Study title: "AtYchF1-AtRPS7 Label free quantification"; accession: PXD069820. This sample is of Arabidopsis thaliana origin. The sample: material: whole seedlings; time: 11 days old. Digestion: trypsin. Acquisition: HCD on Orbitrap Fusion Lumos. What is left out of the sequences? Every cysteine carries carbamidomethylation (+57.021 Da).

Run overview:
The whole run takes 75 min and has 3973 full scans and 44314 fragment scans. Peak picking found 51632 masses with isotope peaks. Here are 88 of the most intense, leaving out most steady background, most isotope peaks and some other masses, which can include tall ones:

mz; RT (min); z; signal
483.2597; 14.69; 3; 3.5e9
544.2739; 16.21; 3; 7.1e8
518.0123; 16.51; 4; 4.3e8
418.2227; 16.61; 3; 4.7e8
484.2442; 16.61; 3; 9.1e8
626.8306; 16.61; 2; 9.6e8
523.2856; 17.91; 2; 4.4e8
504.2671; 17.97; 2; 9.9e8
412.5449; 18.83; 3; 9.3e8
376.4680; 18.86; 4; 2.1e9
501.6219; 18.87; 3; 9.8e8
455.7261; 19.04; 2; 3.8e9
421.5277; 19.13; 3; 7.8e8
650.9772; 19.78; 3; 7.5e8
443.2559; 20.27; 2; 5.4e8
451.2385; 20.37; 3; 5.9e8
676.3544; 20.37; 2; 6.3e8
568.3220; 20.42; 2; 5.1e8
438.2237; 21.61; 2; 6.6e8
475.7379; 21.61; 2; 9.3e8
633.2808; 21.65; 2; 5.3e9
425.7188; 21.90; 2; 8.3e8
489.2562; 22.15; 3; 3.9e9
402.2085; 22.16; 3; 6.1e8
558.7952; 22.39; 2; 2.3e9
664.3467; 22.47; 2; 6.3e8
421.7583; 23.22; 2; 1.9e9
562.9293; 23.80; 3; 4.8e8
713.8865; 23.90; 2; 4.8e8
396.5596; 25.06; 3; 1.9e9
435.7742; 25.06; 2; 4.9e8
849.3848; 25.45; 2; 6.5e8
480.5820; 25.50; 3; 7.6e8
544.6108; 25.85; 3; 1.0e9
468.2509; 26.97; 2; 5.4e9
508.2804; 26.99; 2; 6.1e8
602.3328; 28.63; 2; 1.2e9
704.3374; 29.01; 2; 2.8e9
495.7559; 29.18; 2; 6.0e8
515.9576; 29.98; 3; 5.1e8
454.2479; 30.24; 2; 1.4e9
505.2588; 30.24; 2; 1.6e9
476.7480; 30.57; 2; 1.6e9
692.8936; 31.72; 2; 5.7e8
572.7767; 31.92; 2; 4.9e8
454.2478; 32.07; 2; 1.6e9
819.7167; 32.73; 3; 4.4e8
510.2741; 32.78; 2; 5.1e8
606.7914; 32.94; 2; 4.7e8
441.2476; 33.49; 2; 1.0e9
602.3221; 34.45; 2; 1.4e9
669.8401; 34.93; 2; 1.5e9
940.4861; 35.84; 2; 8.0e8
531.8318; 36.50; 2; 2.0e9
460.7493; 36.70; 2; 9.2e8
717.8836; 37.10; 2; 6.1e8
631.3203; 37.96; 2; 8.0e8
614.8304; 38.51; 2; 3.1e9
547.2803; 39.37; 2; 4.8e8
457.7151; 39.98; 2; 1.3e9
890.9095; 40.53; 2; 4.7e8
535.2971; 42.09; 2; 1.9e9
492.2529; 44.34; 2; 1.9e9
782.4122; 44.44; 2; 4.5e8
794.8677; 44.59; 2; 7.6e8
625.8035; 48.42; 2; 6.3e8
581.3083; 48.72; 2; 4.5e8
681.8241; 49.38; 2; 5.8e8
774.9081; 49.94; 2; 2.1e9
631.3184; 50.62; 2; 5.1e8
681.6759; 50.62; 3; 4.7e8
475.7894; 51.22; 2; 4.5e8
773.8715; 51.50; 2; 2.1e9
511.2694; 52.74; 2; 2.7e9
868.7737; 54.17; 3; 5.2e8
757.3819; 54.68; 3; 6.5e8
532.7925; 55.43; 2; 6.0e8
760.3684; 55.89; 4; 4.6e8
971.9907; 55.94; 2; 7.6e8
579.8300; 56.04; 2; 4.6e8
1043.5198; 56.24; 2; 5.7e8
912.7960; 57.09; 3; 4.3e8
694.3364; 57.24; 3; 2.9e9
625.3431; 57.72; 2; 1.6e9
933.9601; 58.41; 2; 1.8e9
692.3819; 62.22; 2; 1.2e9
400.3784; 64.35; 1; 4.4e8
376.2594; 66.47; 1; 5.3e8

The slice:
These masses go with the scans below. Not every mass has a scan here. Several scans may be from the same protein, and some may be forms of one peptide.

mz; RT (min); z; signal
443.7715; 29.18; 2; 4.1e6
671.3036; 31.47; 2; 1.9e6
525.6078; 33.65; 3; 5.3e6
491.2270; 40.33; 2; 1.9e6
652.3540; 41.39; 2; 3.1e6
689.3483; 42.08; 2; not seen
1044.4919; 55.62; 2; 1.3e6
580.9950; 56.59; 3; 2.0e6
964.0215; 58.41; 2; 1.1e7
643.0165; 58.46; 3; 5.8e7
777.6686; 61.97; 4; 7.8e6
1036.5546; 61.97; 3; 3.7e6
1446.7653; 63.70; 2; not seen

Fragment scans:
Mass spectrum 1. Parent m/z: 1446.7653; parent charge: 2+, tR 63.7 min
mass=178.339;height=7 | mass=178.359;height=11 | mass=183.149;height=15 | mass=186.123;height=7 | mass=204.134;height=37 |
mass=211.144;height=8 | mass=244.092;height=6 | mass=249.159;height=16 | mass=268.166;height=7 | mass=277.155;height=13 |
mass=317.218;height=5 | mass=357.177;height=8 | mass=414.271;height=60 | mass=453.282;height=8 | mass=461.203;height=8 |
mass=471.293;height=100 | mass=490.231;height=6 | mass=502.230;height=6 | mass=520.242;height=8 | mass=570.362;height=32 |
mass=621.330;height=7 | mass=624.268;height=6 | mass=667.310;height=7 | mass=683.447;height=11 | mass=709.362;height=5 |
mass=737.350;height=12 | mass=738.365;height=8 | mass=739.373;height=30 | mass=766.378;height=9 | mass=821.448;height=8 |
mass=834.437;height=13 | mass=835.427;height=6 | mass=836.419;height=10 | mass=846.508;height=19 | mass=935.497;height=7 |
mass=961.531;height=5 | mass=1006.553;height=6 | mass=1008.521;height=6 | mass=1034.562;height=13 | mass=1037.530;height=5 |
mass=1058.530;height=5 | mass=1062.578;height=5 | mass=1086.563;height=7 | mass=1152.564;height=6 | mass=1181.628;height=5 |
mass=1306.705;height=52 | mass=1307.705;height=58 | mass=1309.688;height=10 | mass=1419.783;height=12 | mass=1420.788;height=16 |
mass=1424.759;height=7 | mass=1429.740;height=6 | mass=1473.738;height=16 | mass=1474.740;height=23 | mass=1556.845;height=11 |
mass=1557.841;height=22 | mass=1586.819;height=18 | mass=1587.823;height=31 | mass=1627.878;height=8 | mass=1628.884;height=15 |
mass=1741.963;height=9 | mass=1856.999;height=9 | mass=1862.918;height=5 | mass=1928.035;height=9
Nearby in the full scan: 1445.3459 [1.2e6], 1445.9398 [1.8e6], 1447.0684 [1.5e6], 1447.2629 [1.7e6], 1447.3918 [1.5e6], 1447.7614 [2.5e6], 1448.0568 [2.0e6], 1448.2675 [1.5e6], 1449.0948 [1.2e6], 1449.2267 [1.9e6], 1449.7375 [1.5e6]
Best hit: YLAGDFVSLADLAHLPFTDYLVGPIGK
Certainty: 0.99
Source protein: Glutathione S-transferase F9 (GSTF9, O80852)
What each peak is:
mass=178.339;height=7 unknown | mass=178.359;height=11 unknown | mass=183.149;height=15 internal LP-28 | mass=186.123;height=7 y2-18 | mass=204.134;height=37 y2 |
mass=211.144;height=8 internal LP | mass=244.092;height=6 internal AGD | mass=249.159;height=16 a2 | mass=268.166;height=7 internal GPI | mass=277.155;height=13 b2 |
mass=317.218;height=5 y3 | mass=357.177;height=8 internal LAGD | mass=414.271;height=60 y4 | mass=453.282;height=8 unknown | mass=461.203;height=8 internal PFTD |
mass=471.293;height=100 y5 | mass=490.231;height=6 unknown | mass=502.230;height=6 b5-18 | mass=520.242;height=8 b5 | mass=570.362;height=32 y6 |
mass=621.330;height=7 unknown | mass=624.268;height=6 internal PFTDY | mass=667.310;height=7 b6 | mass=683.447;height=11 y7 | mass=709.362;height=5 unknown |
mass=737.350;height=12 internal PFTDYL | mass=738.365;height=8 unknown | mass=739.373;height=30 unknown | mass=766.378;height=9 b7 | mass=821.448;height=8 unknown |
mass=834.437;height=13 unknown | mass=835.427;height=6 unknown | mass=836.419;height=10 unknown | mass=846.508;height=19 y8 | mass=935.497;height=7 unknown |
mass=961.531;height=5 y9 | mass=1006.553;height=6 unknown | mass=1008.521;height=6 unknown | mass=1034.562;height=13 unknown | mass=1037.530;height=5 b10 |
mass=1058.530;height=5 unknown | mass=1062.578;height=5 y10 | mass=1086.563;height=7 unknown | mass=1152.564;height=6 b11 | mass=1181.628;height=5 unknown |
mass=1306.705;height=52 y12 | mass=1307.705;height=58 y12 isotope | mass=1309.688;height=10 unknown | mass=1419.783;height=12 y13 | mass=1420.788;height=16 y13 isotope |
mass=1424.759;height=7 unknown | mass=1429.740;height=6 unknown | mass=1473.738;height=16 b14 | mass=1474.740;height=23 b14 isotope | mass=1556.845;height=11 y14 |
mass=1557.841;height=22 unknown | mass=1586.819;height=18 b15 | mass=1587.823;height=31 b15 isotope | mass=1627.878;height=8 y15 | mass=1628.884;height=15 y15 isotope |
mass=1741.963;height=9 unknown | mass=1856.999;height=9 unknown | mass=1862.918;height=5 unknown | mass=1928.035;height=9 unknown

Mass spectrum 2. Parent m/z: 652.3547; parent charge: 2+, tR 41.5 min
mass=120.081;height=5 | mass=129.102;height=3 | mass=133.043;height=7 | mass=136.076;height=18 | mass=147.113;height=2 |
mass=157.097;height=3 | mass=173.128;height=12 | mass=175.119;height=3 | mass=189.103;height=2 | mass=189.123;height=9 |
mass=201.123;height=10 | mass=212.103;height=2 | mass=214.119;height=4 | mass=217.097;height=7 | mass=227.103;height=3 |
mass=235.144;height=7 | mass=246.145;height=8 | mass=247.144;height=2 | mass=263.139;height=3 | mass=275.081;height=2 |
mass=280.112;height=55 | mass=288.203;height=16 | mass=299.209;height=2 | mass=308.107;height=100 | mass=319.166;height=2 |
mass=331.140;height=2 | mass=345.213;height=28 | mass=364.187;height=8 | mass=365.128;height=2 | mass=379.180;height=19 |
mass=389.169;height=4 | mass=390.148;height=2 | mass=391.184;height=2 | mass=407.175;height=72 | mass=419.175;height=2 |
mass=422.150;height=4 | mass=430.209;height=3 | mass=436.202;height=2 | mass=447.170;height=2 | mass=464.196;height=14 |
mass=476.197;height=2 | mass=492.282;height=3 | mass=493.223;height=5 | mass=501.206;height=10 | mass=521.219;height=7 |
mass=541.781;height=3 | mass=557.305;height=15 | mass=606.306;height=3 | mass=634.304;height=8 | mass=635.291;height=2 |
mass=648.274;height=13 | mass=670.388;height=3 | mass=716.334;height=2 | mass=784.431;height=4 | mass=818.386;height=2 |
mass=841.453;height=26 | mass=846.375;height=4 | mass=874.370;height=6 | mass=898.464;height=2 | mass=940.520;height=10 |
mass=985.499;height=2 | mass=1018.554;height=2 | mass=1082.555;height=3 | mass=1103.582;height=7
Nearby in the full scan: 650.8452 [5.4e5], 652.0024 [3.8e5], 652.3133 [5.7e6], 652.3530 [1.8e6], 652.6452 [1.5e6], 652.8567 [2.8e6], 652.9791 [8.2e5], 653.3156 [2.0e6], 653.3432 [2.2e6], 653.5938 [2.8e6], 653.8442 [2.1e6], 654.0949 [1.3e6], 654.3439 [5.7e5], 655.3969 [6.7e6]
Best hit: TVYVGNLPGDIR
Certainty: 0.90
What each peak is:
mass=120.081;height=5 unknown | mass=129.102;height=3 unknown | mass=133.043;height=7 unknown | mass=136.076;height=18 Imm-Y | mass=147.113;height=2 unknown |
mass=157.097;height=3 unknown | mass=173.128;height=12 a2 | mass=175.119;height=3 y1 | mass=189.103;height=2 unknown | mass=189.123;height=9 unknown |
mass=201.123;height=10 b2 | mass=212.103;height=2 unknown | mass=214.119;height=4 unknown | mass=217.097;height=7 unknown | mass=227.103;height=3 unknown |
mass=235.144;height=7 unknown | mass=246.145;height=8 unknown | mass=247.144;height=2 unknown | mass=263.139;height=3 unknown | mass=275.081;height=2 unknown |
mass=280.112;height=55 unknown | mass=288.203;height=16 y2 | mass=299.209;height=2 unknown | mass=308.107;height=100 unknown | mass=319.166;height=2 unknown |
mass=331.140;height=2 unknown | mass=345.213;height=28 unknown | mass=364.187;height=8 b3 | mass=365.128;height=2 unknown | mass=379.180;height=19 unknown |
mass=389.169;height=4 unknown | mass=390.148;height=2 unknown | mass=391.184;height=2 unknown | mass=407.175;height=72 unknown | mass=419.175;height=2 unknown |
mass=422.150;height=4 unknown | mass=430.209;height=3 unknown | mass=436.202;height=2 unknown | mass=447.170;height=2 unknown | mass=464.196;height=14 unknown |
mass=476.197;height=2 unknown | mass=492.282;height=3 unknown | mass=493.223;height=5 unknown | mass=501.206;height=10 unknown | mass=521.219;height=7 unknown |
mass=541.781;height=3 unknown | mass=557.305;height=15 y5 | mass=606.306;height=3 unknown | mass=634.304;height=8 unknown | mass=635.291;height=2 unknown |
mass=648.274;height=13 unknown | mass=670.388;height=3 y6 | mass=716.334;height=2 unknown | mass=784.431;height=4 y7 | mass=818.386;height=2 unknown |
mass=841.453;height=26 y8 | mass=846.375;height=4 unknown | mass=874.370;height=6 unknown | mass=898.464;height=2 unknown | mass=940.520;height=10 y9 |
mass=985.499;height=2 unknown | mass=1018.554;height=2 unknown | mass=1082.555;height=3 unknown | mass=1103.582;height=7 y10

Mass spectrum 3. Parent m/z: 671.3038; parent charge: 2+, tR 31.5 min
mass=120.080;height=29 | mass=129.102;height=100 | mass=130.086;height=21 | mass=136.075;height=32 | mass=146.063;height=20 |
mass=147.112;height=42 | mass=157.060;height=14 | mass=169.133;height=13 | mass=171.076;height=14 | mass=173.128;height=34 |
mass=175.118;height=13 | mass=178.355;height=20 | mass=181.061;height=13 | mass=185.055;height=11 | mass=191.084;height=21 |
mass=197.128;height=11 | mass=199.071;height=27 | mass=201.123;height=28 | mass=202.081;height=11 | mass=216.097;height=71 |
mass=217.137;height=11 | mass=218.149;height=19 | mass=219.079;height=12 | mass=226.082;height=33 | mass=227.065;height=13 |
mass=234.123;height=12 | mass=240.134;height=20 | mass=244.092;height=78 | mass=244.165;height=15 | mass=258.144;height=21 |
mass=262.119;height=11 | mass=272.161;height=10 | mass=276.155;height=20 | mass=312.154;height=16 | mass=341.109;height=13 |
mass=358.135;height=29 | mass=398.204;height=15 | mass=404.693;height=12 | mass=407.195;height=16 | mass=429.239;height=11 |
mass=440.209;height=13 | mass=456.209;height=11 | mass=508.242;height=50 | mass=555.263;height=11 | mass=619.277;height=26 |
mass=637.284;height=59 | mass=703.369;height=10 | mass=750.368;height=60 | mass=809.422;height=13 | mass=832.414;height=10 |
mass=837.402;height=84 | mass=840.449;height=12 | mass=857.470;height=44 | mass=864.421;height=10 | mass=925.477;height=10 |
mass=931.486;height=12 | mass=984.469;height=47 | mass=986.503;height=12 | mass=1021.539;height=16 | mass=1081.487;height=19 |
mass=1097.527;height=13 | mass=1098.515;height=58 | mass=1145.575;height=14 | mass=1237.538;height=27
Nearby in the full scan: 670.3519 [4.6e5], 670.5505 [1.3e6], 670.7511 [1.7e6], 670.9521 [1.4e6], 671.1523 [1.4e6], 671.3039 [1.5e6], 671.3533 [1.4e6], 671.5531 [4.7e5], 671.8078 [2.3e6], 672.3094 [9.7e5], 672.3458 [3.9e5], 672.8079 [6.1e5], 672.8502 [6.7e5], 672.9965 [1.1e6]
Best hit: NENFSIETMEK
Certainty: 0.99
Source protein: Probable S-adenosylmethionine-dependent methyltransferase At5g37990 (At5g37990, Q9FKC8)
What each peak is:
mass=120.080;height=29 Imm-F | mass=129.102;height=100 y1-18 | mass=130.086;height=21 y1-17 | mass=136.075;height=32 unknown | mass=146.063;height=20 unknown |
mass=147.112;height=42 y1 | mass=157.060;height=14 unknown | mass=169.133;height=13 unknown | mass=171.076;height=14 unknown | mass=173.128;height=34 internal SI-28 |
mass=175.118;height=13 unknown | mass=178.355;height=20 unknown | mass=181.061;height=13 unknown | mass=185.055;height=11 unknown | mass=191.084;height=21 unknown |
mass=197.128;height=11 unknown | mass=199.071;height=27 unknown | mass=201.123;height=28 internal SI | mass=202.081;height=11 unknown | mass=216.097;height=71 a2 |
mass=217.137;height=11 unknown | mass=218.149;height=19 unknown | mass=219.079;height=12 unknown | mass=226.082;height=33 b2-18 | mass=227.065;height=13 b2-17 |
mass=234.123;height=12 internal NF-28 | mass=240.134;height=20 unknown | mass=244.092;height=78 b2 | mass=244.165;height=15 unknown | mass=258.144;height=21 y2-18 |
mass=262.119;height=11 internal NF | mass=272.161;height=10 unknown | mass=276.155;height=20 y2 | mass=312.154;height=16 unknown | mass=341.109;height=13 b3-17 |
mass=358.135;height=29 b3 | mass=398.204;height=15 unknown | mass=404.693;height=12 unknown | mass=407.195;height=16 y3 | mass=429.239;height=11 unknown |
mass=440.209;height=13 unknown | mass=456.209;height=11 unknown | mass=508.242;height=50 y4 | mass=555.263;height=11 unknown | mass=619.277;height=26 y5-18 |
mass=637.284;height=59 y5 | mass=703.369;height=10 unknown | mass=750.368;height=60 y6 | mass=809.422;height=13 unknown | mass=832.414;height=10 unknown |
mass=837.402;height=84 y7 | mass=840.449;height=12 unknown | mass=857.470;height=44 unknown | mass=864.421;height=10 unknown | mass=925.477;height=10 unknown |
mass=931.486;height=12 unknown | mass=984.469;height=47 y8 | mass=986.503;height=12 unknown | mass=1021.539;height=16 unknown | mass=1081.487;height=19 y9-17 |
mass=1097.527;height=13 unknown | mass=1098.515;height=58 y9 | mass=1145.575;height=14 unknown | mass=1237.538;height=27 unknown

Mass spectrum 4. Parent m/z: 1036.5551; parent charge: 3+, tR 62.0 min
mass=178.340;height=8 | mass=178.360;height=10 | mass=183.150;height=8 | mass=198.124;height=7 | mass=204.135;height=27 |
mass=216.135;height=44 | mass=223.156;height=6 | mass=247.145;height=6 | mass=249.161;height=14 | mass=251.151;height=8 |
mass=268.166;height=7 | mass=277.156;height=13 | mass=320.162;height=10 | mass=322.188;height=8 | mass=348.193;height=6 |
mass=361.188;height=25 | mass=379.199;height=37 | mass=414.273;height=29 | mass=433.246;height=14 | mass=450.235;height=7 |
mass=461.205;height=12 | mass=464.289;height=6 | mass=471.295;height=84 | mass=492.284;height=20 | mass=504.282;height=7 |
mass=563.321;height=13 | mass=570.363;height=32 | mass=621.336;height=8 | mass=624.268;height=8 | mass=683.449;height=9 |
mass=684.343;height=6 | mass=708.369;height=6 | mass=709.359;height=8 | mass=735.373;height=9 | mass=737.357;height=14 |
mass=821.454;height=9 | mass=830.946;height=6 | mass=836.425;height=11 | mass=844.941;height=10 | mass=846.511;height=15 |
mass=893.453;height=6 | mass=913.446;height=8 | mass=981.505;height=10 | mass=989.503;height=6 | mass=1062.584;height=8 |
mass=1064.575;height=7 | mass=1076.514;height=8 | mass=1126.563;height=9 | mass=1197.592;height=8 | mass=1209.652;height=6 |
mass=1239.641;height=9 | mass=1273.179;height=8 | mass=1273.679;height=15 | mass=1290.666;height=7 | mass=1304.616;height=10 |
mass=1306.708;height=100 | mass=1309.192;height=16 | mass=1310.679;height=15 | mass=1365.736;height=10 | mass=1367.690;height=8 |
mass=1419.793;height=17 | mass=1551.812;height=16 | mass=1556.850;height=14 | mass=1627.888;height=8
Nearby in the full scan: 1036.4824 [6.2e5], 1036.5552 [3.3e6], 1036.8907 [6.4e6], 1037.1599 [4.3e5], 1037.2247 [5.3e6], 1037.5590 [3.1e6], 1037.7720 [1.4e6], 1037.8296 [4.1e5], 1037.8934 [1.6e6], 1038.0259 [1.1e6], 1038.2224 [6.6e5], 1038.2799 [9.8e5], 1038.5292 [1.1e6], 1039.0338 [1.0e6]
Relative to scan 1, the neutral mass is about 215.13 Da heavier. Recurring here: that scan's y6, y7, y8, y10, y12, y13, y14 and y15. Moved by the same mass: that scan's b2 to 492.284 (b4 here), b5 to 735.373 (b7 here), b7 to 981.505 (b9 here), b11 to 1367.690 (b13 here).
Best hit: SKYLAGDFVSLADLAHLPFTDYLVGPIGK
Certainty: 0.99
Source protein: Glutathione S-transferase F9 (GSTF9, O80852)
What each peak is:
mass=178.340;height=8 unknown | mass=178.360;height=10 unknown | mass=183.150;height=8 unknown | mass=198.124;height=7 b2-18 | mass=204.135;height=27 y2 |
mass=216.135;height=44 b2 | mass=223.156;height=6 internal HL-28 | mass=247.145;height=6 internal FV | mass=249.161;height=14 internal YL-28 | mass=251.151;height=8 internal HL |
mass=268.166;height=7 internal GPI | mass=277.156;height=13 internal YL | mass=320.162;height=10 unknown | mass=322.188;height=8 internal LAH | mass=348.193;height=6 internal YLA |
mass=361.188;height=25 b3-18 | mass=379.199;height=37 b3 | mass=414.273;height=29 y4 | mass=433.246;height=14 internal YLVG | mass=450.235;height=7 unknown |
mass=461.205;height=12 internal PFTD | mass=464.289;height=6 a4 | mass=471.295;height=84 y5 | mass=492.284;height=20 b4 | mass=504.282;height=7 unknown |
mass=563.321;height=13 b5 | mass=570.363;height=32 y6 | mass=621.336;height=8 unknown | mass=624.268;height=8 internal PFTDY | mass=683.449;height=9 y7 |
mass=684.343;height=6 b13^2+ | mass=708.369;height=6 unknown | mass=709.359;height=8 unknown | mass=735.373;height=9 b7 | mass=737.357;height=14 internal PFTDYL |
mass=821.454;height=9 unknown | mass=830.946;height=6 unknown | mass=836.425;height=11 b16-17^2+ | mass=844.941;height=10 b16^2+ | mass=846.511;height=15 y8 |
mass=893.453;height=6 unknown | mass=913.446;height=8 unknown | mass=981.505;height=10 b9 | mass=989.503;height=6 unknown | mass=1062.584;height=8 y10 |
mass=1064.575;height=7 unknown | mass=1076.514;height=8 unknown | mass=1126.563;height=9 unknown | mass=1197.592;height=8 unknown | mass=1209.652;height=6 y11 |
mass=1239.641;height=9 unknown | mass=1273.179;height=8 y24^2+ | mass=1273.679;height=15 y24^2+ isotope | mass=1290.666;height=7 unknown | mass=1304.616;height=10 unknown |
mass=1306.708;height=100 y12 | mass=1309.192;height=16 unknown | mass=1310.679;height=15 b24-17^2+ | mass=1365.736;height=10 unknown | mass=1367.690;height=8 b13 |
mass=1419.793;height=17 y13 | mass=1551.812;height=16 b15 | mass=1556.850;height=14 y14 | mass=1627.888;height=8 y15

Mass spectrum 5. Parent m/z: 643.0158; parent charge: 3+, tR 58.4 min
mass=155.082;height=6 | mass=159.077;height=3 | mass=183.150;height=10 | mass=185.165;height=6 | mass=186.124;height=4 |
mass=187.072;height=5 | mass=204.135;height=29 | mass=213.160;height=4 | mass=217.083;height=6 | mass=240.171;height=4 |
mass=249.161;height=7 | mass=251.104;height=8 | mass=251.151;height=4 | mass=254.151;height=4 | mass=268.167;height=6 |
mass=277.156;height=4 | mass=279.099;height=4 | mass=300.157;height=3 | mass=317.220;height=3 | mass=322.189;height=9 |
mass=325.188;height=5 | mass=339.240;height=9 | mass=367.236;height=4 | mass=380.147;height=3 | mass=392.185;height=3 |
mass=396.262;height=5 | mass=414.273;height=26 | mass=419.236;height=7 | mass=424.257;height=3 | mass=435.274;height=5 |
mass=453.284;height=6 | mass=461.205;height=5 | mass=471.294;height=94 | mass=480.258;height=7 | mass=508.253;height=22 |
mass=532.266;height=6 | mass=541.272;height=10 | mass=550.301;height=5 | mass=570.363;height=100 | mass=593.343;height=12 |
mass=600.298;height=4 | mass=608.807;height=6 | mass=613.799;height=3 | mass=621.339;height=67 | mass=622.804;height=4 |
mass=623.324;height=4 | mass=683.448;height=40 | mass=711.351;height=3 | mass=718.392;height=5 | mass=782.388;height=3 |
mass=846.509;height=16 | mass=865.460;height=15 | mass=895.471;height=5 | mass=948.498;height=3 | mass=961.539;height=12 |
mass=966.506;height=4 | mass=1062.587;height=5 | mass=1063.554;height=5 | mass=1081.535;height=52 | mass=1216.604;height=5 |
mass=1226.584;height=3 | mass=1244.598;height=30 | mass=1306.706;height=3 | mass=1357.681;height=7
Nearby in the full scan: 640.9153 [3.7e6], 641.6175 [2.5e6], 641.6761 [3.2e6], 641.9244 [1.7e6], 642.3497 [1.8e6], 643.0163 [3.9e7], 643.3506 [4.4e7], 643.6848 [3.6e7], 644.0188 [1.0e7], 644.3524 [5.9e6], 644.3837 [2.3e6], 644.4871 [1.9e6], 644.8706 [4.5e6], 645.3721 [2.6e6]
Compared with scan 1, this peptide measures about 965.49 Da lighter. Recurring here: that scan's y4, y5, y6, y7, y8, y9, y10 and y12. Shifted by that mass: scan 1's b11 to 187.072 (b2 here), b14 to 508.253 (b5 here), b15 to 621.339 (b6 here).
Best hit: ADLAHLPFTDYLVGPIGK
Certainty: 0.99
Source protein: Glutathione S-transferase F9 (GSTF9, O80852)
What each peak is:
mass=155.082;height=6 internal GP | mass=159.077;height=3 a2 | mass=183.150;height=10 unknown | mass=185.165;height=6 internal LV-28 | mass=186.124;height=4 y2-18 |
mass=187.072;height=5 b2 | mass=204.135;height=29 y2 | mass=213.160;height=4 internal LV | mass=217.083;height=6 internal TD | mass=240.171;height=4 unknown |
mass=249.161;height=7 internal YL-28 | mass=251.104;height=8 internal DY-28 | mass=251.151;height=4 internal HL | mass=254.151;height=4 internal VGP | mass=268.167;height=6 internal GPI |
mass=277.156;height=4 internal YL | mass=279.099;height=4 internal DY | mass=300.157;height=3 b3 | mass=317.220;height=3 y3 | mass=322.189;height=9 internal LAH |
mass=325.188;height=5 internal GPIG | mass=339.240;height=9 unknown | mass=367.236;height=4 internal LVGP | mass=380.147;height=3 internal TDY | mass=392.185;height=3 internal DYL |
mass=396.262;height=5 y4-18 | mass=414.273;height=26 y4 | mass=419.236;height=7 unknown | mass=424.257;height=3 unknown | mass=435.274;height=5 internal LAHL |
mass=453.284;height=6 unknown | mass=461.205;height=5 internal PFTD | mass=471.294;height=94 y5 | mass=480.258;height=7 a5 | mass=508.253;height=22 b5 |
mass=532.266;height=6 b10-18^2+ | mass=541.272;height=10 b10^2+ | mass=550.301;height=5 unknown | mass=570.363;height=100 y6 | mass=593.343;height=12 a6 |
mass=600.298;height=4 unknown | mass=608.807;height=6 unknown | mass=613.799;height=3 b11-18^2+ | mass=621.339;height=67 b6 | mass=622.804;height=4 b11^2+ |
mass=623.324;height=4 unknown | mass=683.448;height=40 y7 | mass=711.351;height=3 unknown | mass=718.392;height=5 b7 | mass=782.388;height=3 unknown |
mass=846.509;height=16 y8 | mass=865.460;height=15 b8 | mass=895.471;height=5 unknown | mass=948.498;height=3 b9-18 | mass=961.539;height=12 y9 |
mass=966.506;height=4 b9 | mass=1062.587;height=5 y10 | mass=1063.554;height=5 unknown | mass=1081.535;height=52 b10 | mass=1216.604;height=5 a11 |
mass=1226.584;height=3 b11-18 | mass=1244.598;height=30 b11 | mass=1306.706;height=3 y12 | mass=1357.681;height=7 b12

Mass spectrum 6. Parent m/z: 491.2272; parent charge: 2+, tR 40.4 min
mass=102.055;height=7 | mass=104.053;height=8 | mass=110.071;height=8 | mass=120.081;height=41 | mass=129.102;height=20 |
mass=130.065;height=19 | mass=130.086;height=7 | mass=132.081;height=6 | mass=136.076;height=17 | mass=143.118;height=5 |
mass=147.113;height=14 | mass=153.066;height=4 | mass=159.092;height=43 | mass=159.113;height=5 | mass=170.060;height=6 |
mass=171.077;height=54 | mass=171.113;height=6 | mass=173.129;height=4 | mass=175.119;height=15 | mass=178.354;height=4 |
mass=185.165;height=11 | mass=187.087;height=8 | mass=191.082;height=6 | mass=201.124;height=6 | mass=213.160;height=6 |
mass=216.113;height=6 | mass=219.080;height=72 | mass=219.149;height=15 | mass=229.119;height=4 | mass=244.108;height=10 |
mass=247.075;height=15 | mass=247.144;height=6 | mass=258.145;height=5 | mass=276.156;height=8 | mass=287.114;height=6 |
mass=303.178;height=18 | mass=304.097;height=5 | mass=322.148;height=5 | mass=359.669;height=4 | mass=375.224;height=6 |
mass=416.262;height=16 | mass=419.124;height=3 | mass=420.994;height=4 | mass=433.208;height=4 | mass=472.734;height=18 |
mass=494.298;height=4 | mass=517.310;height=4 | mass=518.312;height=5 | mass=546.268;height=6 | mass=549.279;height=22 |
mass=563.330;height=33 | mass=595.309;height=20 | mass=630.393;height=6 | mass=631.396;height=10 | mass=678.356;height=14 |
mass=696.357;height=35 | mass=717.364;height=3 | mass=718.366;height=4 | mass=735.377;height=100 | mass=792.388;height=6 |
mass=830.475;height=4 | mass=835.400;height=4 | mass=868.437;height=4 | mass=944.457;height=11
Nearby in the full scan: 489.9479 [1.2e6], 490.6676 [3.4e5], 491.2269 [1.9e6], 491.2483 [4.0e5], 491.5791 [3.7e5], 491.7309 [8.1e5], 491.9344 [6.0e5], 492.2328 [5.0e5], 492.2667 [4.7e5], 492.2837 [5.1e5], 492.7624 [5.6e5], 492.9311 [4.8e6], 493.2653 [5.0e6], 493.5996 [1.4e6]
Best hit: DMGDFLGAR
Certainty: 0.99
Source protein: Probable S-adenosylmethionine-dependent methyltransferase At5g37990 (At5g37990, Q9FKC8)
What each peak is:
mass=102.055;height=7 unknown | mass=104.053;height=8 Imm-M | mass=110.071;height=8 unknown | mass=120.081;height=41 Imm-F | mass=129.102;height=20 unknown |
mass=130.065;height=19 unknown | mass=130.086;height=7 unknown | mass=132.081;height=6 unknown | mass=136.076;height=17 unknown | mass=143.118;height=5 internal LG-28 |
mass=147.113;height=14 unknown | mass=153.066;height=4 unknown | mass=159.092;height=43 unknown | mass=159.113;height=5 unknown | mass=170.060;height=6 unknown |
mass=171.077;height=54 unknown | mass=171.113;height=6 internal LG | mass=173.129;height=4 unknown | mass=175.119;height=15 y1 | mass=178.354;height=4 unknown |
mass=185.165;height=11 unknown | mass=187.087;height=8 unknown | mass=191.082;height=6 unknown | mass=201.124;height=6 unknown | mass=213.160;height=6 unknown |
mass=216.113;height=6 unknown | mass=219.080;height=72 a2 | mass=219.149;height=15 unknown | mass=229.119;height=4 unknown | mass=244.108;height=10 unknown |
mass=247.075;height=15 b2 | mass=247.144;height=6 unknown | mass=258.145;height=5 unknown | mass=276.156;height=8 unknown | mass=287.114;height=6 unknown |
mass=303.178;height=18 y3 | mass=304.097;height=5 b3 | mass=322.148;height=5 unknown | mass=359.669;height=4 unknown | mass=375.224;height=6 unknown |
mass=416.262;height=16 y4 | mass=419.124;height=3 b4 | mass=420.994;height=4 unknown | mass=433.208;height=4 internal GDFL | mass=472.734;height=18 unknown |
mass=494.298;height=4 unknown | mass=517.310;height=4 unknown | mass=518.312;height=5 unknown | mass=546.268;height=6 unknown | mass=549.279;height=22 unknown |
mass=563.330;height=33 y5 | mass=595.309;height=20 unknown | mass=630.393;height=6 unknown | mass=631.396;height=10 unknown | mass=678.356;height=14 y6 |
mass=696.357;height=35 unknown | mass=717.364;height=3 y7-18 | mass=718.366;height=4 unknown | mass=735.377;height=100 y7 | mass=792.388;height=6 unknown |
mass=830.475;height=4 unknown | mass=835.400;height=4 unknown | mass=868.437;height=4 unknown | mass=944.457;height=11 unknown

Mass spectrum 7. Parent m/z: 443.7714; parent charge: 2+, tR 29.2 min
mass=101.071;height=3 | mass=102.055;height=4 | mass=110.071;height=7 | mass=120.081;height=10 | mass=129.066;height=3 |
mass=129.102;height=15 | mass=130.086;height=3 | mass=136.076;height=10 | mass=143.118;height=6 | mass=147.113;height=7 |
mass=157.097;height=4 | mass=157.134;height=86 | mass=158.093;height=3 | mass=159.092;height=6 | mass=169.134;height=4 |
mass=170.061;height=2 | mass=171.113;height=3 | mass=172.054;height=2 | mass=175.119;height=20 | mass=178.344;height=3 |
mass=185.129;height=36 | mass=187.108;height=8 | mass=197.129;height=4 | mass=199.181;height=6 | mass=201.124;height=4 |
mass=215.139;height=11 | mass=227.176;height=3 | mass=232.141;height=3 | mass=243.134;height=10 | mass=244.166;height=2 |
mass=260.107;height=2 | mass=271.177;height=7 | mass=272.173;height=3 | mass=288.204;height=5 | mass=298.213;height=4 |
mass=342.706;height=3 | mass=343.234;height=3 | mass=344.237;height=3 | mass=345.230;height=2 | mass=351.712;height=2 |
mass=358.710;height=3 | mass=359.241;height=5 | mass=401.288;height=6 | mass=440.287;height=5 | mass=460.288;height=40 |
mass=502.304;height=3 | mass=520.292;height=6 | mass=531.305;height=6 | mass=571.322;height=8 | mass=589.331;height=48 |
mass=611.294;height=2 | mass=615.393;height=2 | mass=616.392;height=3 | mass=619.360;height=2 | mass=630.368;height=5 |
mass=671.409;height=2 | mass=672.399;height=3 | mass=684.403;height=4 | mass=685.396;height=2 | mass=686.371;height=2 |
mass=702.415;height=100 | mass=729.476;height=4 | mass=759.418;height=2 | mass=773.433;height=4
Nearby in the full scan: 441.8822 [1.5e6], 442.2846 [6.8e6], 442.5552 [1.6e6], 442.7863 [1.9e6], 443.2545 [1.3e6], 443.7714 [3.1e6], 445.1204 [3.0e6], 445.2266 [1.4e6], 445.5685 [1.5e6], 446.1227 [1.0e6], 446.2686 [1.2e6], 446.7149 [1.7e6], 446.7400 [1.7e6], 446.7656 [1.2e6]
Best hit: AILETALR
Certainty: 0.99
Source protein: hypothetical protein (AT9943_LOCUS17890, A0A7G2F3Z3)
What each peak is:
mass=101.071;height=3 unknown | mass=102.055;height=4 Imm-E | mass=110.071;height=7 unknown | mass=120.081;height=10 unknown | mass=129.066;height=3 unknown |
mass=129.102;height=15 unknown | mass=130.086;height=3 unknown | mass=136.076;height=10 unknown | mass=143.118;height=6 unknown | mass=147.113;height=7 unknown |
mass=157.097;height=4 unknown | mass=157.134;height=86 a2 | mass=158.093;height=3 y1-17 | mass=159.092;height=6 unknown | mass=169.134;height=4 unknown |
mass=170.061;height=2 unknown | mass=171.113;height=3 unknown | mass=172.054;height=2 unknown | mass=175.119;height=20 y1 | mass=178.344;height=3 unknown |
mass=185.129;height=36 b2 | mass=187.108;height=8 unknown | mass=197.129;height=4 unknown | mass=199.181;height=6 internal IL-28 | mass=201.124;height=4 unknown |
mass=215.139;height=11 internal LE-28 | mass=227.176;height=3 internal IL | mass=232.141;height=3 unknown | mass=243.134;height=10 internal LE | mass=244.166;height=2 unknown |
mass=260.107;height=2 unknown | mass=271.177;height=7 y2-17 | mass=272.173;height=3 unknown | mass=288.204;height=5 y2 | mass=298.213;height=4 b3 |
mass=342.706;height=3 y6-18^2+ | mass=343.234;height=3 unknown | mass=344.237;height=3 unknown | mass=345.230;height=2 unknown | mass=351.712;height=2 y6^2+ |
mass=358.710;height=3 unknown | mass=359.241;height=5 y3 | mass=401.288;height=6 unknown | mass=440.287;height=5 unknown | mass=460.288;height=40 y4 |
mass=502.304;height=3 unknown | mass=520.292;height=6 unknown | mass=531.305;height=6 unknown | mass=571.322;height=8 y5-18 | mass=589.331;height=48 y5 |
mass=611.294;height=2 unknown | mass=615.393;height=2 unknown | mass=616.392;height=3 unknown | mass=619.360;height=2 unknown | mass=630.368;height=5 unknown |
mass=671.409;height=2 unknown | mass=672.399;height=3 unknown | mass=684.403;height=4 y6-18 | mass=685.396;height=2 y6-17 | mass=686.371;height=2 unknown |
mass=702.415;height=100 y6 | mass=729.476;height=4 unknown | mass=759.418;height=2 unknown | mass=773.433;height=4 unknown

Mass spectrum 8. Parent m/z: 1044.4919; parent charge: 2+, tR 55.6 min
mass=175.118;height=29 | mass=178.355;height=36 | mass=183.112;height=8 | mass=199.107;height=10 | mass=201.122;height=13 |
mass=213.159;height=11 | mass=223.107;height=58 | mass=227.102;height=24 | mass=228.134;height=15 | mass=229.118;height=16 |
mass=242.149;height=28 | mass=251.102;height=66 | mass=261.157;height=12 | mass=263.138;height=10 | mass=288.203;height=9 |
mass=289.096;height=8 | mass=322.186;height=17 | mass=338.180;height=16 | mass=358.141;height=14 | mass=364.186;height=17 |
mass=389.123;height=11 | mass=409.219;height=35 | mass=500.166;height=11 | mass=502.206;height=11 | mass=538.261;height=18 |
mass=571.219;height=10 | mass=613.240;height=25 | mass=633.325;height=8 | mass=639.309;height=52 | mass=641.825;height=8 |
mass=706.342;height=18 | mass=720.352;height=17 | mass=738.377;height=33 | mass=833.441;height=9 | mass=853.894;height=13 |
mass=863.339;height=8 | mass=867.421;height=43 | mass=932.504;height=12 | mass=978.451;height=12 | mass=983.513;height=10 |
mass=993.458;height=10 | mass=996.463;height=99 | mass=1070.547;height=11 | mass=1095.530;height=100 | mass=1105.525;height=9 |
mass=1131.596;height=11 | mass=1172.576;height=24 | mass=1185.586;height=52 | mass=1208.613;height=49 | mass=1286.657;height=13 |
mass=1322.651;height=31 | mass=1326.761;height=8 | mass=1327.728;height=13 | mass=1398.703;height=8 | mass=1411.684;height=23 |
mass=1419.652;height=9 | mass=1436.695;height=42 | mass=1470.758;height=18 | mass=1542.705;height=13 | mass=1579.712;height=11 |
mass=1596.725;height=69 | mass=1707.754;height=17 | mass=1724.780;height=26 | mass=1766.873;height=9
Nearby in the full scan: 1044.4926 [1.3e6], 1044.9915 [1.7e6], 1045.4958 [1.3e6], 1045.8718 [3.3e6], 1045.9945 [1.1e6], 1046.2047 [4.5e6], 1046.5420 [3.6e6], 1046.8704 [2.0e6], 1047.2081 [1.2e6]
Best hit: SYIQCNNLVEEVTEAYR
Certainty: 0.99
Source protein: Probable S-adenosylmethionine-dependent methyltransferase At5g37990 (At5g37990, Q9FKC8)
What each peak is:
mass=175.118;height=29 y1 | mass=178.355;height=36 unknown | mass=183.112;height=8 internal VT-18 | mass=199.107;height=10 unknown | mass=201.122;height=13 internal VT |
mass=213.159;height=11 internal LV | mass=223.107;height=58 a2 | mass=227.102;height=24 unknown | mass=228.134;height=15 internal NL | mass=229.118;height=16 internal VE |
mass=242.149;height=28 internal IQ | mass=251.102;height=66 b2 | mass=261.157;height=12 unknown | mass=263.138;height=10 unknown | mass=288.203;height=9 unknown |
mass=289.096;height=8 internal QC | mass=322.186;height=17 unknown | mass=338.180;height=16 y2 | mass=358.141;height=14 unknown | mass=364.186;height=17 b3 |
mass=389.123;height=11 internal CNN | mass=409.219;height=35 y3 | mass=500.166;height=11 unknown | mass=502.206;height=11 internal CNNL | mass=538.261;height=18 y4 |
mass=571.219;height=10 unknown | mass=613.240;height=25 unknown | mass=633.325;height=8 unknown | mass=639.309;height=52 y5 | mass=641.825;height=8 unknown |
mass=706.342;height=18 unknown | mass=720.352;height=17 unknown | mass=738.377;height=33 y6 | mass=833.441;height=9 unknown | mass=853.894;height=13 y14-18^2+ |
mass=863.339;height=8 b7-17 | mass=867.421;height=43 y7 | mass=932.504;height=12 unknown | mass=978.451;height=12 y8-18 | mass=983.513;height=10 unknown |
mass=993.458;height=10 unknown | mass=996.463;height=99 y8 | mass=1070.547;height=11 unknown | mass=1095.530;height=100 y9 | mass=1105.525;height=9 unknown |
mass=1131.596;height=11 unknown | mass=1172.576;height=24 unknown | mass=1185.586;height=52 unknown | mass=1208.613;height=49 y10 | mass=1286.657;height=13 unknown |
mass=1322.651;height=31 y11 | mass=1326.761;height=8 unknown | mass=1327.728;height=13 unknown | mass=1398.703;height=8 unknown | mass=1411.684;height=23 unknown |
mass=1419.652;height=9 unknown | mass=1436.695;height=42 y12 | mass=1470.758;height=18 unknown | mass=1542.705;height=13 unknown | mass=1579.712;height=11 y13-17 |
mass=1596.725;height=69 y13 | mass=1707.754;height=17 y14-17 | mass=1724.780;height=26 y14 | mass=1766.873;height=9 unknown

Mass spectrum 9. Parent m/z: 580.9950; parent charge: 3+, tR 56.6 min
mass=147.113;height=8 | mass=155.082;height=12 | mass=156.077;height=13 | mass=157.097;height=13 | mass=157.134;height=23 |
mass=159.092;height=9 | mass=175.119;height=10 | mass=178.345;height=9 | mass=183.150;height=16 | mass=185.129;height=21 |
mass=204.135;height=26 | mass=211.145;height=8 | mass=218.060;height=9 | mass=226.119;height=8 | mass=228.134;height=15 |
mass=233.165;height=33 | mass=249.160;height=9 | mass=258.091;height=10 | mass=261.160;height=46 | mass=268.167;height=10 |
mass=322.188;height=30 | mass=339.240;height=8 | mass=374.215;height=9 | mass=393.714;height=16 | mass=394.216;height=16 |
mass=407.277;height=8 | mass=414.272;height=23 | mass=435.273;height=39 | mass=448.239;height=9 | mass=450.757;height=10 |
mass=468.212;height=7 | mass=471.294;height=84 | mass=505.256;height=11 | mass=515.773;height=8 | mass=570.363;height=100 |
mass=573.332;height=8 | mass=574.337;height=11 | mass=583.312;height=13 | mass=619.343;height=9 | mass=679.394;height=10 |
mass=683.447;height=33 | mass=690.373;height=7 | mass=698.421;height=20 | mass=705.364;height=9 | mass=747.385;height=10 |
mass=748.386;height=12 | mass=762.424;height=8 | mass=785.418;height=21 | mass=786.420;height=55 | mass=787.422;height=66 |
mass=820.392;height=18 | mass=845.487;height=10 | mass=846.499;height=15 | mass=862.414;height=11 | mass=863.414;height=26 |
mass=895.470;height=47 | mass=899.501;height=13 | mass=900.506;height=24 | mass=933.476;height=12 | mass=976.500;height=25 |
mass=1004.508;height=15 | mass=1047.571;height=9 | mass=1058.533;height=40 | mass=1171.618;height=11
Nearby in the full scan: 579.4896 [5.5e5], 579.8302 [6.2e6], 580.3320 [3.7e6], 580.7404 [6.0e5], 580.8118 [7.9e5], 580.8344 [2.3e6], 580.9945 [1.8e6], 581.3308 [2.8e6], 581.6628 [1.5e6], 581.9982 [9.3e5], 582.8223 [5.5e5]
Against scan 5, this peptide measures about 186.06 Da lighter. The peaks in common include that scan's y2, y4, y5, y6 and y7. Moved by the same mass, divided by the ion's charge: scan 5's b5 to 322.188 (b3 here), b6 to 435.273 (b4 here), b8 to 679.394 (b6 here), b10 to 895.470 (b8 here), b10^2+ to 448.239 (b8^2+ here).
Best hit: LAHLPFTDYLVGPIGK
Certainty: 0.99
Source protein: Glutathione S-transferase F9 (GSTF9, O80852)
What each peak is:
mass=147.113;height=8 y1 | mass=155.082;height=12 internal GP | mass=156.077;height=13 unknown | mass=157.097;height=13 internal VG | mass=157.134;height=23 a2 |
mass=159.092;height=9 unknown | mass=175.119;height=10 unknown | mass=178.345;height=9 unknown | mass=183.150;height=16 internal LP-28 | mass=185.129;height=21 b2 |
mass=204.135;height=26 y2 | mass=211.145;height=8 internal LP | mass=218.060;height=9 unknown | mass=226.119;height=8 unknown | mass=228.134;height=15 unknown |
mass=233.165;height=33 unknown | mass=249.160;height=9 unknown | mass=258.091;height=10 unknown | mass=261.160;height=46 unknown | mass=268.167;height=10 internal GPI |
mass=322.188;height=30 b3 | mass=339.240;height=8 unknown | mass=374.215;height=9 unknown | mass=393.714;height=16 unknown | mass=394.216;height=16 unknown |
mass=407.277;height=8 a4 | mass=414.272;height=23 y4 | mass=435.273;height=39 b4 | mass=448.239;height=9 b8^2+ | mass=450.757;height=10 unknown |
mass=468.212;height=7 unknown | mass=471.294;height=84 y5 | mass=505.256;height=11 unknown | mass=515.773;height=8 unknown | mass=570.363;height=100 y6 |
mass=573.332;height=8 unknown | mass=574.337;height=11 unknown | mass=583.312;height=13 unknown | mass=619.343;height=9 unknown | mass=679.394;height=10 b6 |
mass=683.447;height=33 y7 | mass=690.373;height=7 unknown | mass=698.421;height=20 unknown | mass=705.364;height=9 unknown | mass=747.385;height=10 unknown |
mass=748.386;height=12 unknown | mass=762.424;height=8 unknown | mass=785.418;height=21 unknown | mass=786.420;height=55 unknown | mass=787.422;height=66 unknown |
mass=820.392;height=18 unknown | mass=845.487;height=10 unknown | mass=846.499;height=15 unknown | mass=862.414;height=11 unknown | mass=863.414;height=26 unknown |
mass=895.470;height=47 b8 | mass=899.501;height=13 unknown | mass=900.506;height=24 unknown | mass=933.476;height=12 unknown | mass=976.500;height=25 unknown |
mass=1004.508;height=15 unknown | mass=1047.571;height=9 unknown | mass=1058.533;height=40 b9 | mass=1171.618;height=11 b10

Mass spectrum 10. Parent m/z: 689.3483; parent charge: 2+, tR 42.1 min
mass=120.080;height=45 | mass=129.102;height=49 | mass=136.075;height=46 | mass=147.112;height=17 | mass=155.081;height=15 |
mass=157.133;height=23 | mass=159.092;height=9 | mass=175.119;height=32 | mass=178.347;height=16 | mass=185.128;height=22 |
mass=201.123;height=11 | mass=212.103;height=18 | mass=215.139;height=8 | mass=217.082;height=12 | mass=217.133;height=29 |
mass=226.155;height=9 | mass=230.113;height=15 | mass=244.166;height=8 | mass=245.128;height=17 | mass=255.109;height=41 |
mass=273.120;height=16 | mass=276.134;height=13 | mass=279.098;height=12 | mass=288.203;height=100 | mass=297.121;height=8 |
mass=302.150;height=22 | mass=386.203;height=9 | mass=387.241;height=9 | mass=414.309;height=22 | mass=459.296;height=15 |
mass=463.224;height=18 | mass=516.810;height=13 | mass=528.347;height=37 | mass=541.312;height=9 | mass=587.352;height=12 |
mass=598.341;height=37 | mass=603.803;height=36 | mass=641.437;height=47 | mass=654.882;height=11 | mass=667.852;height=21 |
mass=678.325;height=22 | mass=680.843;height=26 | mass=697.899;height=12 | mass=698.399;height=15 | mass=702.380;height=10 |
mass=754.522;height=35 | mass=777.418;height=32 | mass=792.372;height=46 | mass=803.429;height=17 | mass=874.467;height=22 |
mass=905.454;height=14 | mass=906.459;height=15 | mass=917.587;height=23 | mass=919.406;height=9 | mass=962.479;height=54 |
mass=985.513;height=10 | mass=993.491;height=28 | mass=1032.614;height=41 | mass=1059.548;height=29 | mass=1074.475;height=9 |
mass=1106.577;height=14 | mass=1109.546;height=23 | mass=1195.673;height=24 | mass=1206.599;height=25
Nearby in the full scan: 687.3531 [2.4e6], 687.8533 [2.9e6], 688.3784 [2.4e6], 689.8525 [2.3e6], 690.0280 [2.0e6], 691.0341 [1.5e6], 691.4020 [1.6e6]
Best hit: not identified

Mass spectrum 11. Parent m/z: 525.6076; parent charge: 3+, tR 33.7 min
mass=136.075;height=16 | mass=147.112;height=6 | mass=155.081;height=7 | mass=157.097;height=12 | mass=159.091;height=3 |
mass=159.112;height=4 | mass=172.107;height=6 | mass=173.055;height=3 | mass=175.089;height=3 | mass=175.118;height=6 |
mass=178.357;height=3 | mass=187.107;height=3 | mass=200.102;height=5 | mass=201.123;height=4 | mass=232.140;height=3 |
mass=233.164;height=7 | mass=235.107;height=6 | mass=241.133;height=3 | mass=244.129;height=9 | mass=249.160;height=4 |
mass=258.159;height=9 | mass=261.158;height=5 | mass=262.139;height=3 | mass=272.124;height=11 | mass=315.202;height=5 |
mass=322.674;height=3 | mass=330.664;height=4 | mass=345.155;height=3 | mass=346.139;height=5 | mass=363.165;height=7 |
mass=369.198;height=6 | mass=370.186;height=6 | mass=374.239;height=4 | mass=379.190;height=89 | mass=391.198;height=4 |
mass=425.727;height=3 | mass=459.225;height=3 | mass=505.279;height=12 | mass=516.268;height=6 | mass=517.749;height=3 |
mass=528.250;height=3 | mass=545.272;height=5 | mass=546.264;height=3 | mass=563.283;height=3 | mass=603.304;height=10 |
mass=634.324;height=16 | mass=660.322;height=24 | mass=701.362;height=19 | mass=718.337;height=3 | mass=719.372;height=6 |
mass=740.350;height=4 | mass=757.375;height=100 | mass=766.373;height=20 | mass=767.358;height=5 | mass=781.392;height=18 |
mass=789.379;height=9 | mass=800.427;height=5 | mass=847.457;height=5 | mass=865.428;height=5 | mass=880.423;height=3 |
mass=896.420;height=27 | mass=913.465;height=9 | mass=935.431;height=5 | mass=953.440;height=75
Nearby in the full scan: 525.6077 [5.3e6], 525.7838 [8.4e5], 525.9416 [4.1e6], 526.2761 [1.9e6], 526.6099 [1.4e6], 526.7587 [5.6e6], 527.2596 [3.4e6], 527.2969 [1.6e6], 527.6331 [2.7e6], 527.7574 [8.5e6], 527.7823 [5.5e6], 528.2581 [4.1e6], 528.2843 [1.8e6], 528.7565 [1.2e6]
Best hit: QAYLSVGVPGSFHGR
Certainty: 0.99
Source protein: Probable S-adenosylmethionine-dependent methyltransferase At5g37990 (At5g37990, Q9FKC8)
What each peak is:
mass=136.075;height=16 Imm-Y | mass=147.112;height=6 unknown | mass=155.081;height=7 internal PG | mass=157.097;height=12 internal VG | mass=159.091;height=3 unknown |
mass=159.112;height=4 internal SV-28 | mass=172.107;height=6 a2 | mass=173.055;height=3 unknown | mass=175.089;height=3 unknown | mass=175.118;height=6 y1 |
mass=178.357;height=3 unknown | mass=187.107;height=3 internal SV | mass=200.102;height=5 b2 | mass=201.123;height=4 internal LS | mass=232.140;height=3 y2 |
mass=233.164;height=7 unknown | mass=235.107;height=6 internal AY | mass=241.133;height=3 unknown | mass=244.129;height=9 internal SVG | mass=249.160;height=4 unknown |
mass=258.159;height=9 unknown | mass=261.158;height=5 unknown | mass=262.139;height=3 unknown | mass=272.124;height=11 unknown | mass=315.202;height=5 unknown |
mass=322.674;height=3 unknown | mass=330.664;height=4 y6^2+ | mass=345.155;height=3 b3-18 | mass=346.139;height=5 b3-17 | mass=363.165;height=7 b3 |
mass=369.198;height=6 y3 | mass=370.186;height=6 y7-18^2+ | mass=374.239;height=4 unknown | mass=379.190;height=89 y7^2+ | mass=391.198;height=4 unknown |
mass=425.727;height=3 unknown | mass=459.225;height=3 b4-17 | mass=505.279;height=12 unknown | mass=516.268;height=6 y4 | mass=517.749;height=3 unknown |
mass=528.250;height=3 unknown | mass=545.272;height=5 b5-18 | mass=546.264;height=3 unknown | mass=563.283;height=3 b5 | mass=603.304;height=10 y5 |
mass=634.324;height=16 unknown | mass=660.322;height=24 y6 | mass=701.362;height=19 b7-18 | mass=718.337;height=3 unknown | mass=719.372;height=6 b7 |
mass=740.350;height=4 y7-17 | mass=757.375;height=100 y7 | mass=766.373;height=20 unknown | mass=767.358;height=5 unknown | mass=781.392;height=18 unknown |
mass=789.379;height=9 unknown | mass=800.427;height=5 b8-18 | mass=847.457;height=5 unknown | mass=865.428;height=5 unknown | mass=880.423;height=3 unknown |
mass=896.420;height=27 unknown | mass=913.465;height=9 y9 | mass=935.431;height=5 unknown | mass=953.440;height=75 unknown

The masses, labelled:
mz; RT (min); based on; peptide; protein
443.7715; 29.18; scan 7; AILETALR; hypothetical protein (A0A7G2F3Z3)
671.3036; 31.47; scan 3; NENFSIETMEK; At5g37990
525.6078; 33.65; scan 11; QAYLSVGVPGSFHGR; At5g37990
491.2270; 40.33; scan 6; DMGDFLGAR; At5g37990
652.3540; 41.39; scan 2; TVYVGNLPGDIR; -
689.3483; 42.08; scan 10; unassigned; -
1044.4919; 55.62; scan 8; SYIQCNNLVEEVTEAYR; At5g37990
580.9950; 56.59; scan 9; LAHLPFTDYLVGPIGK; GSTF9
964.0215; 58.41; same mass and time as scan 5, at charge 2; ADLAHLPFTDYLVGPIGK; GSTF9
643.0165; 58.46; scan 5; ADLAHLPFTDYLVGPIGK; GSTF9
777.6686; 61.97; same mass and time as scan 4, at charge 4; SKYLAGDFVSLADLAHLPFTDYLVGPIGK; GSTF9
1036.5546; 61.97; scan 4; SKYLAGDFVSLADLAHLPFTDYLVGPIGK; GSTF9
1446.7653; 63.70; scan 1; YLAGDFVSLADLAHLPFTDYLVGPIGK; GSTF9

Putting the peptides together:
- Scans 1, 4, 5 and 9: 4 peptides of Glutathione S-transferase F9 (GSTF9, O80852). These scans cover residues 153-181 of its 215 residues.
- Scans 3, 6, 8 and 11: 4 peptides of Probable S-adenosylmethionine-dependent methyltransferase At5g37990 (At5g37990, Q9FKC8). These scans cover residues 126-140, 177-193, 199-207 and 282-292 of its 362 residues.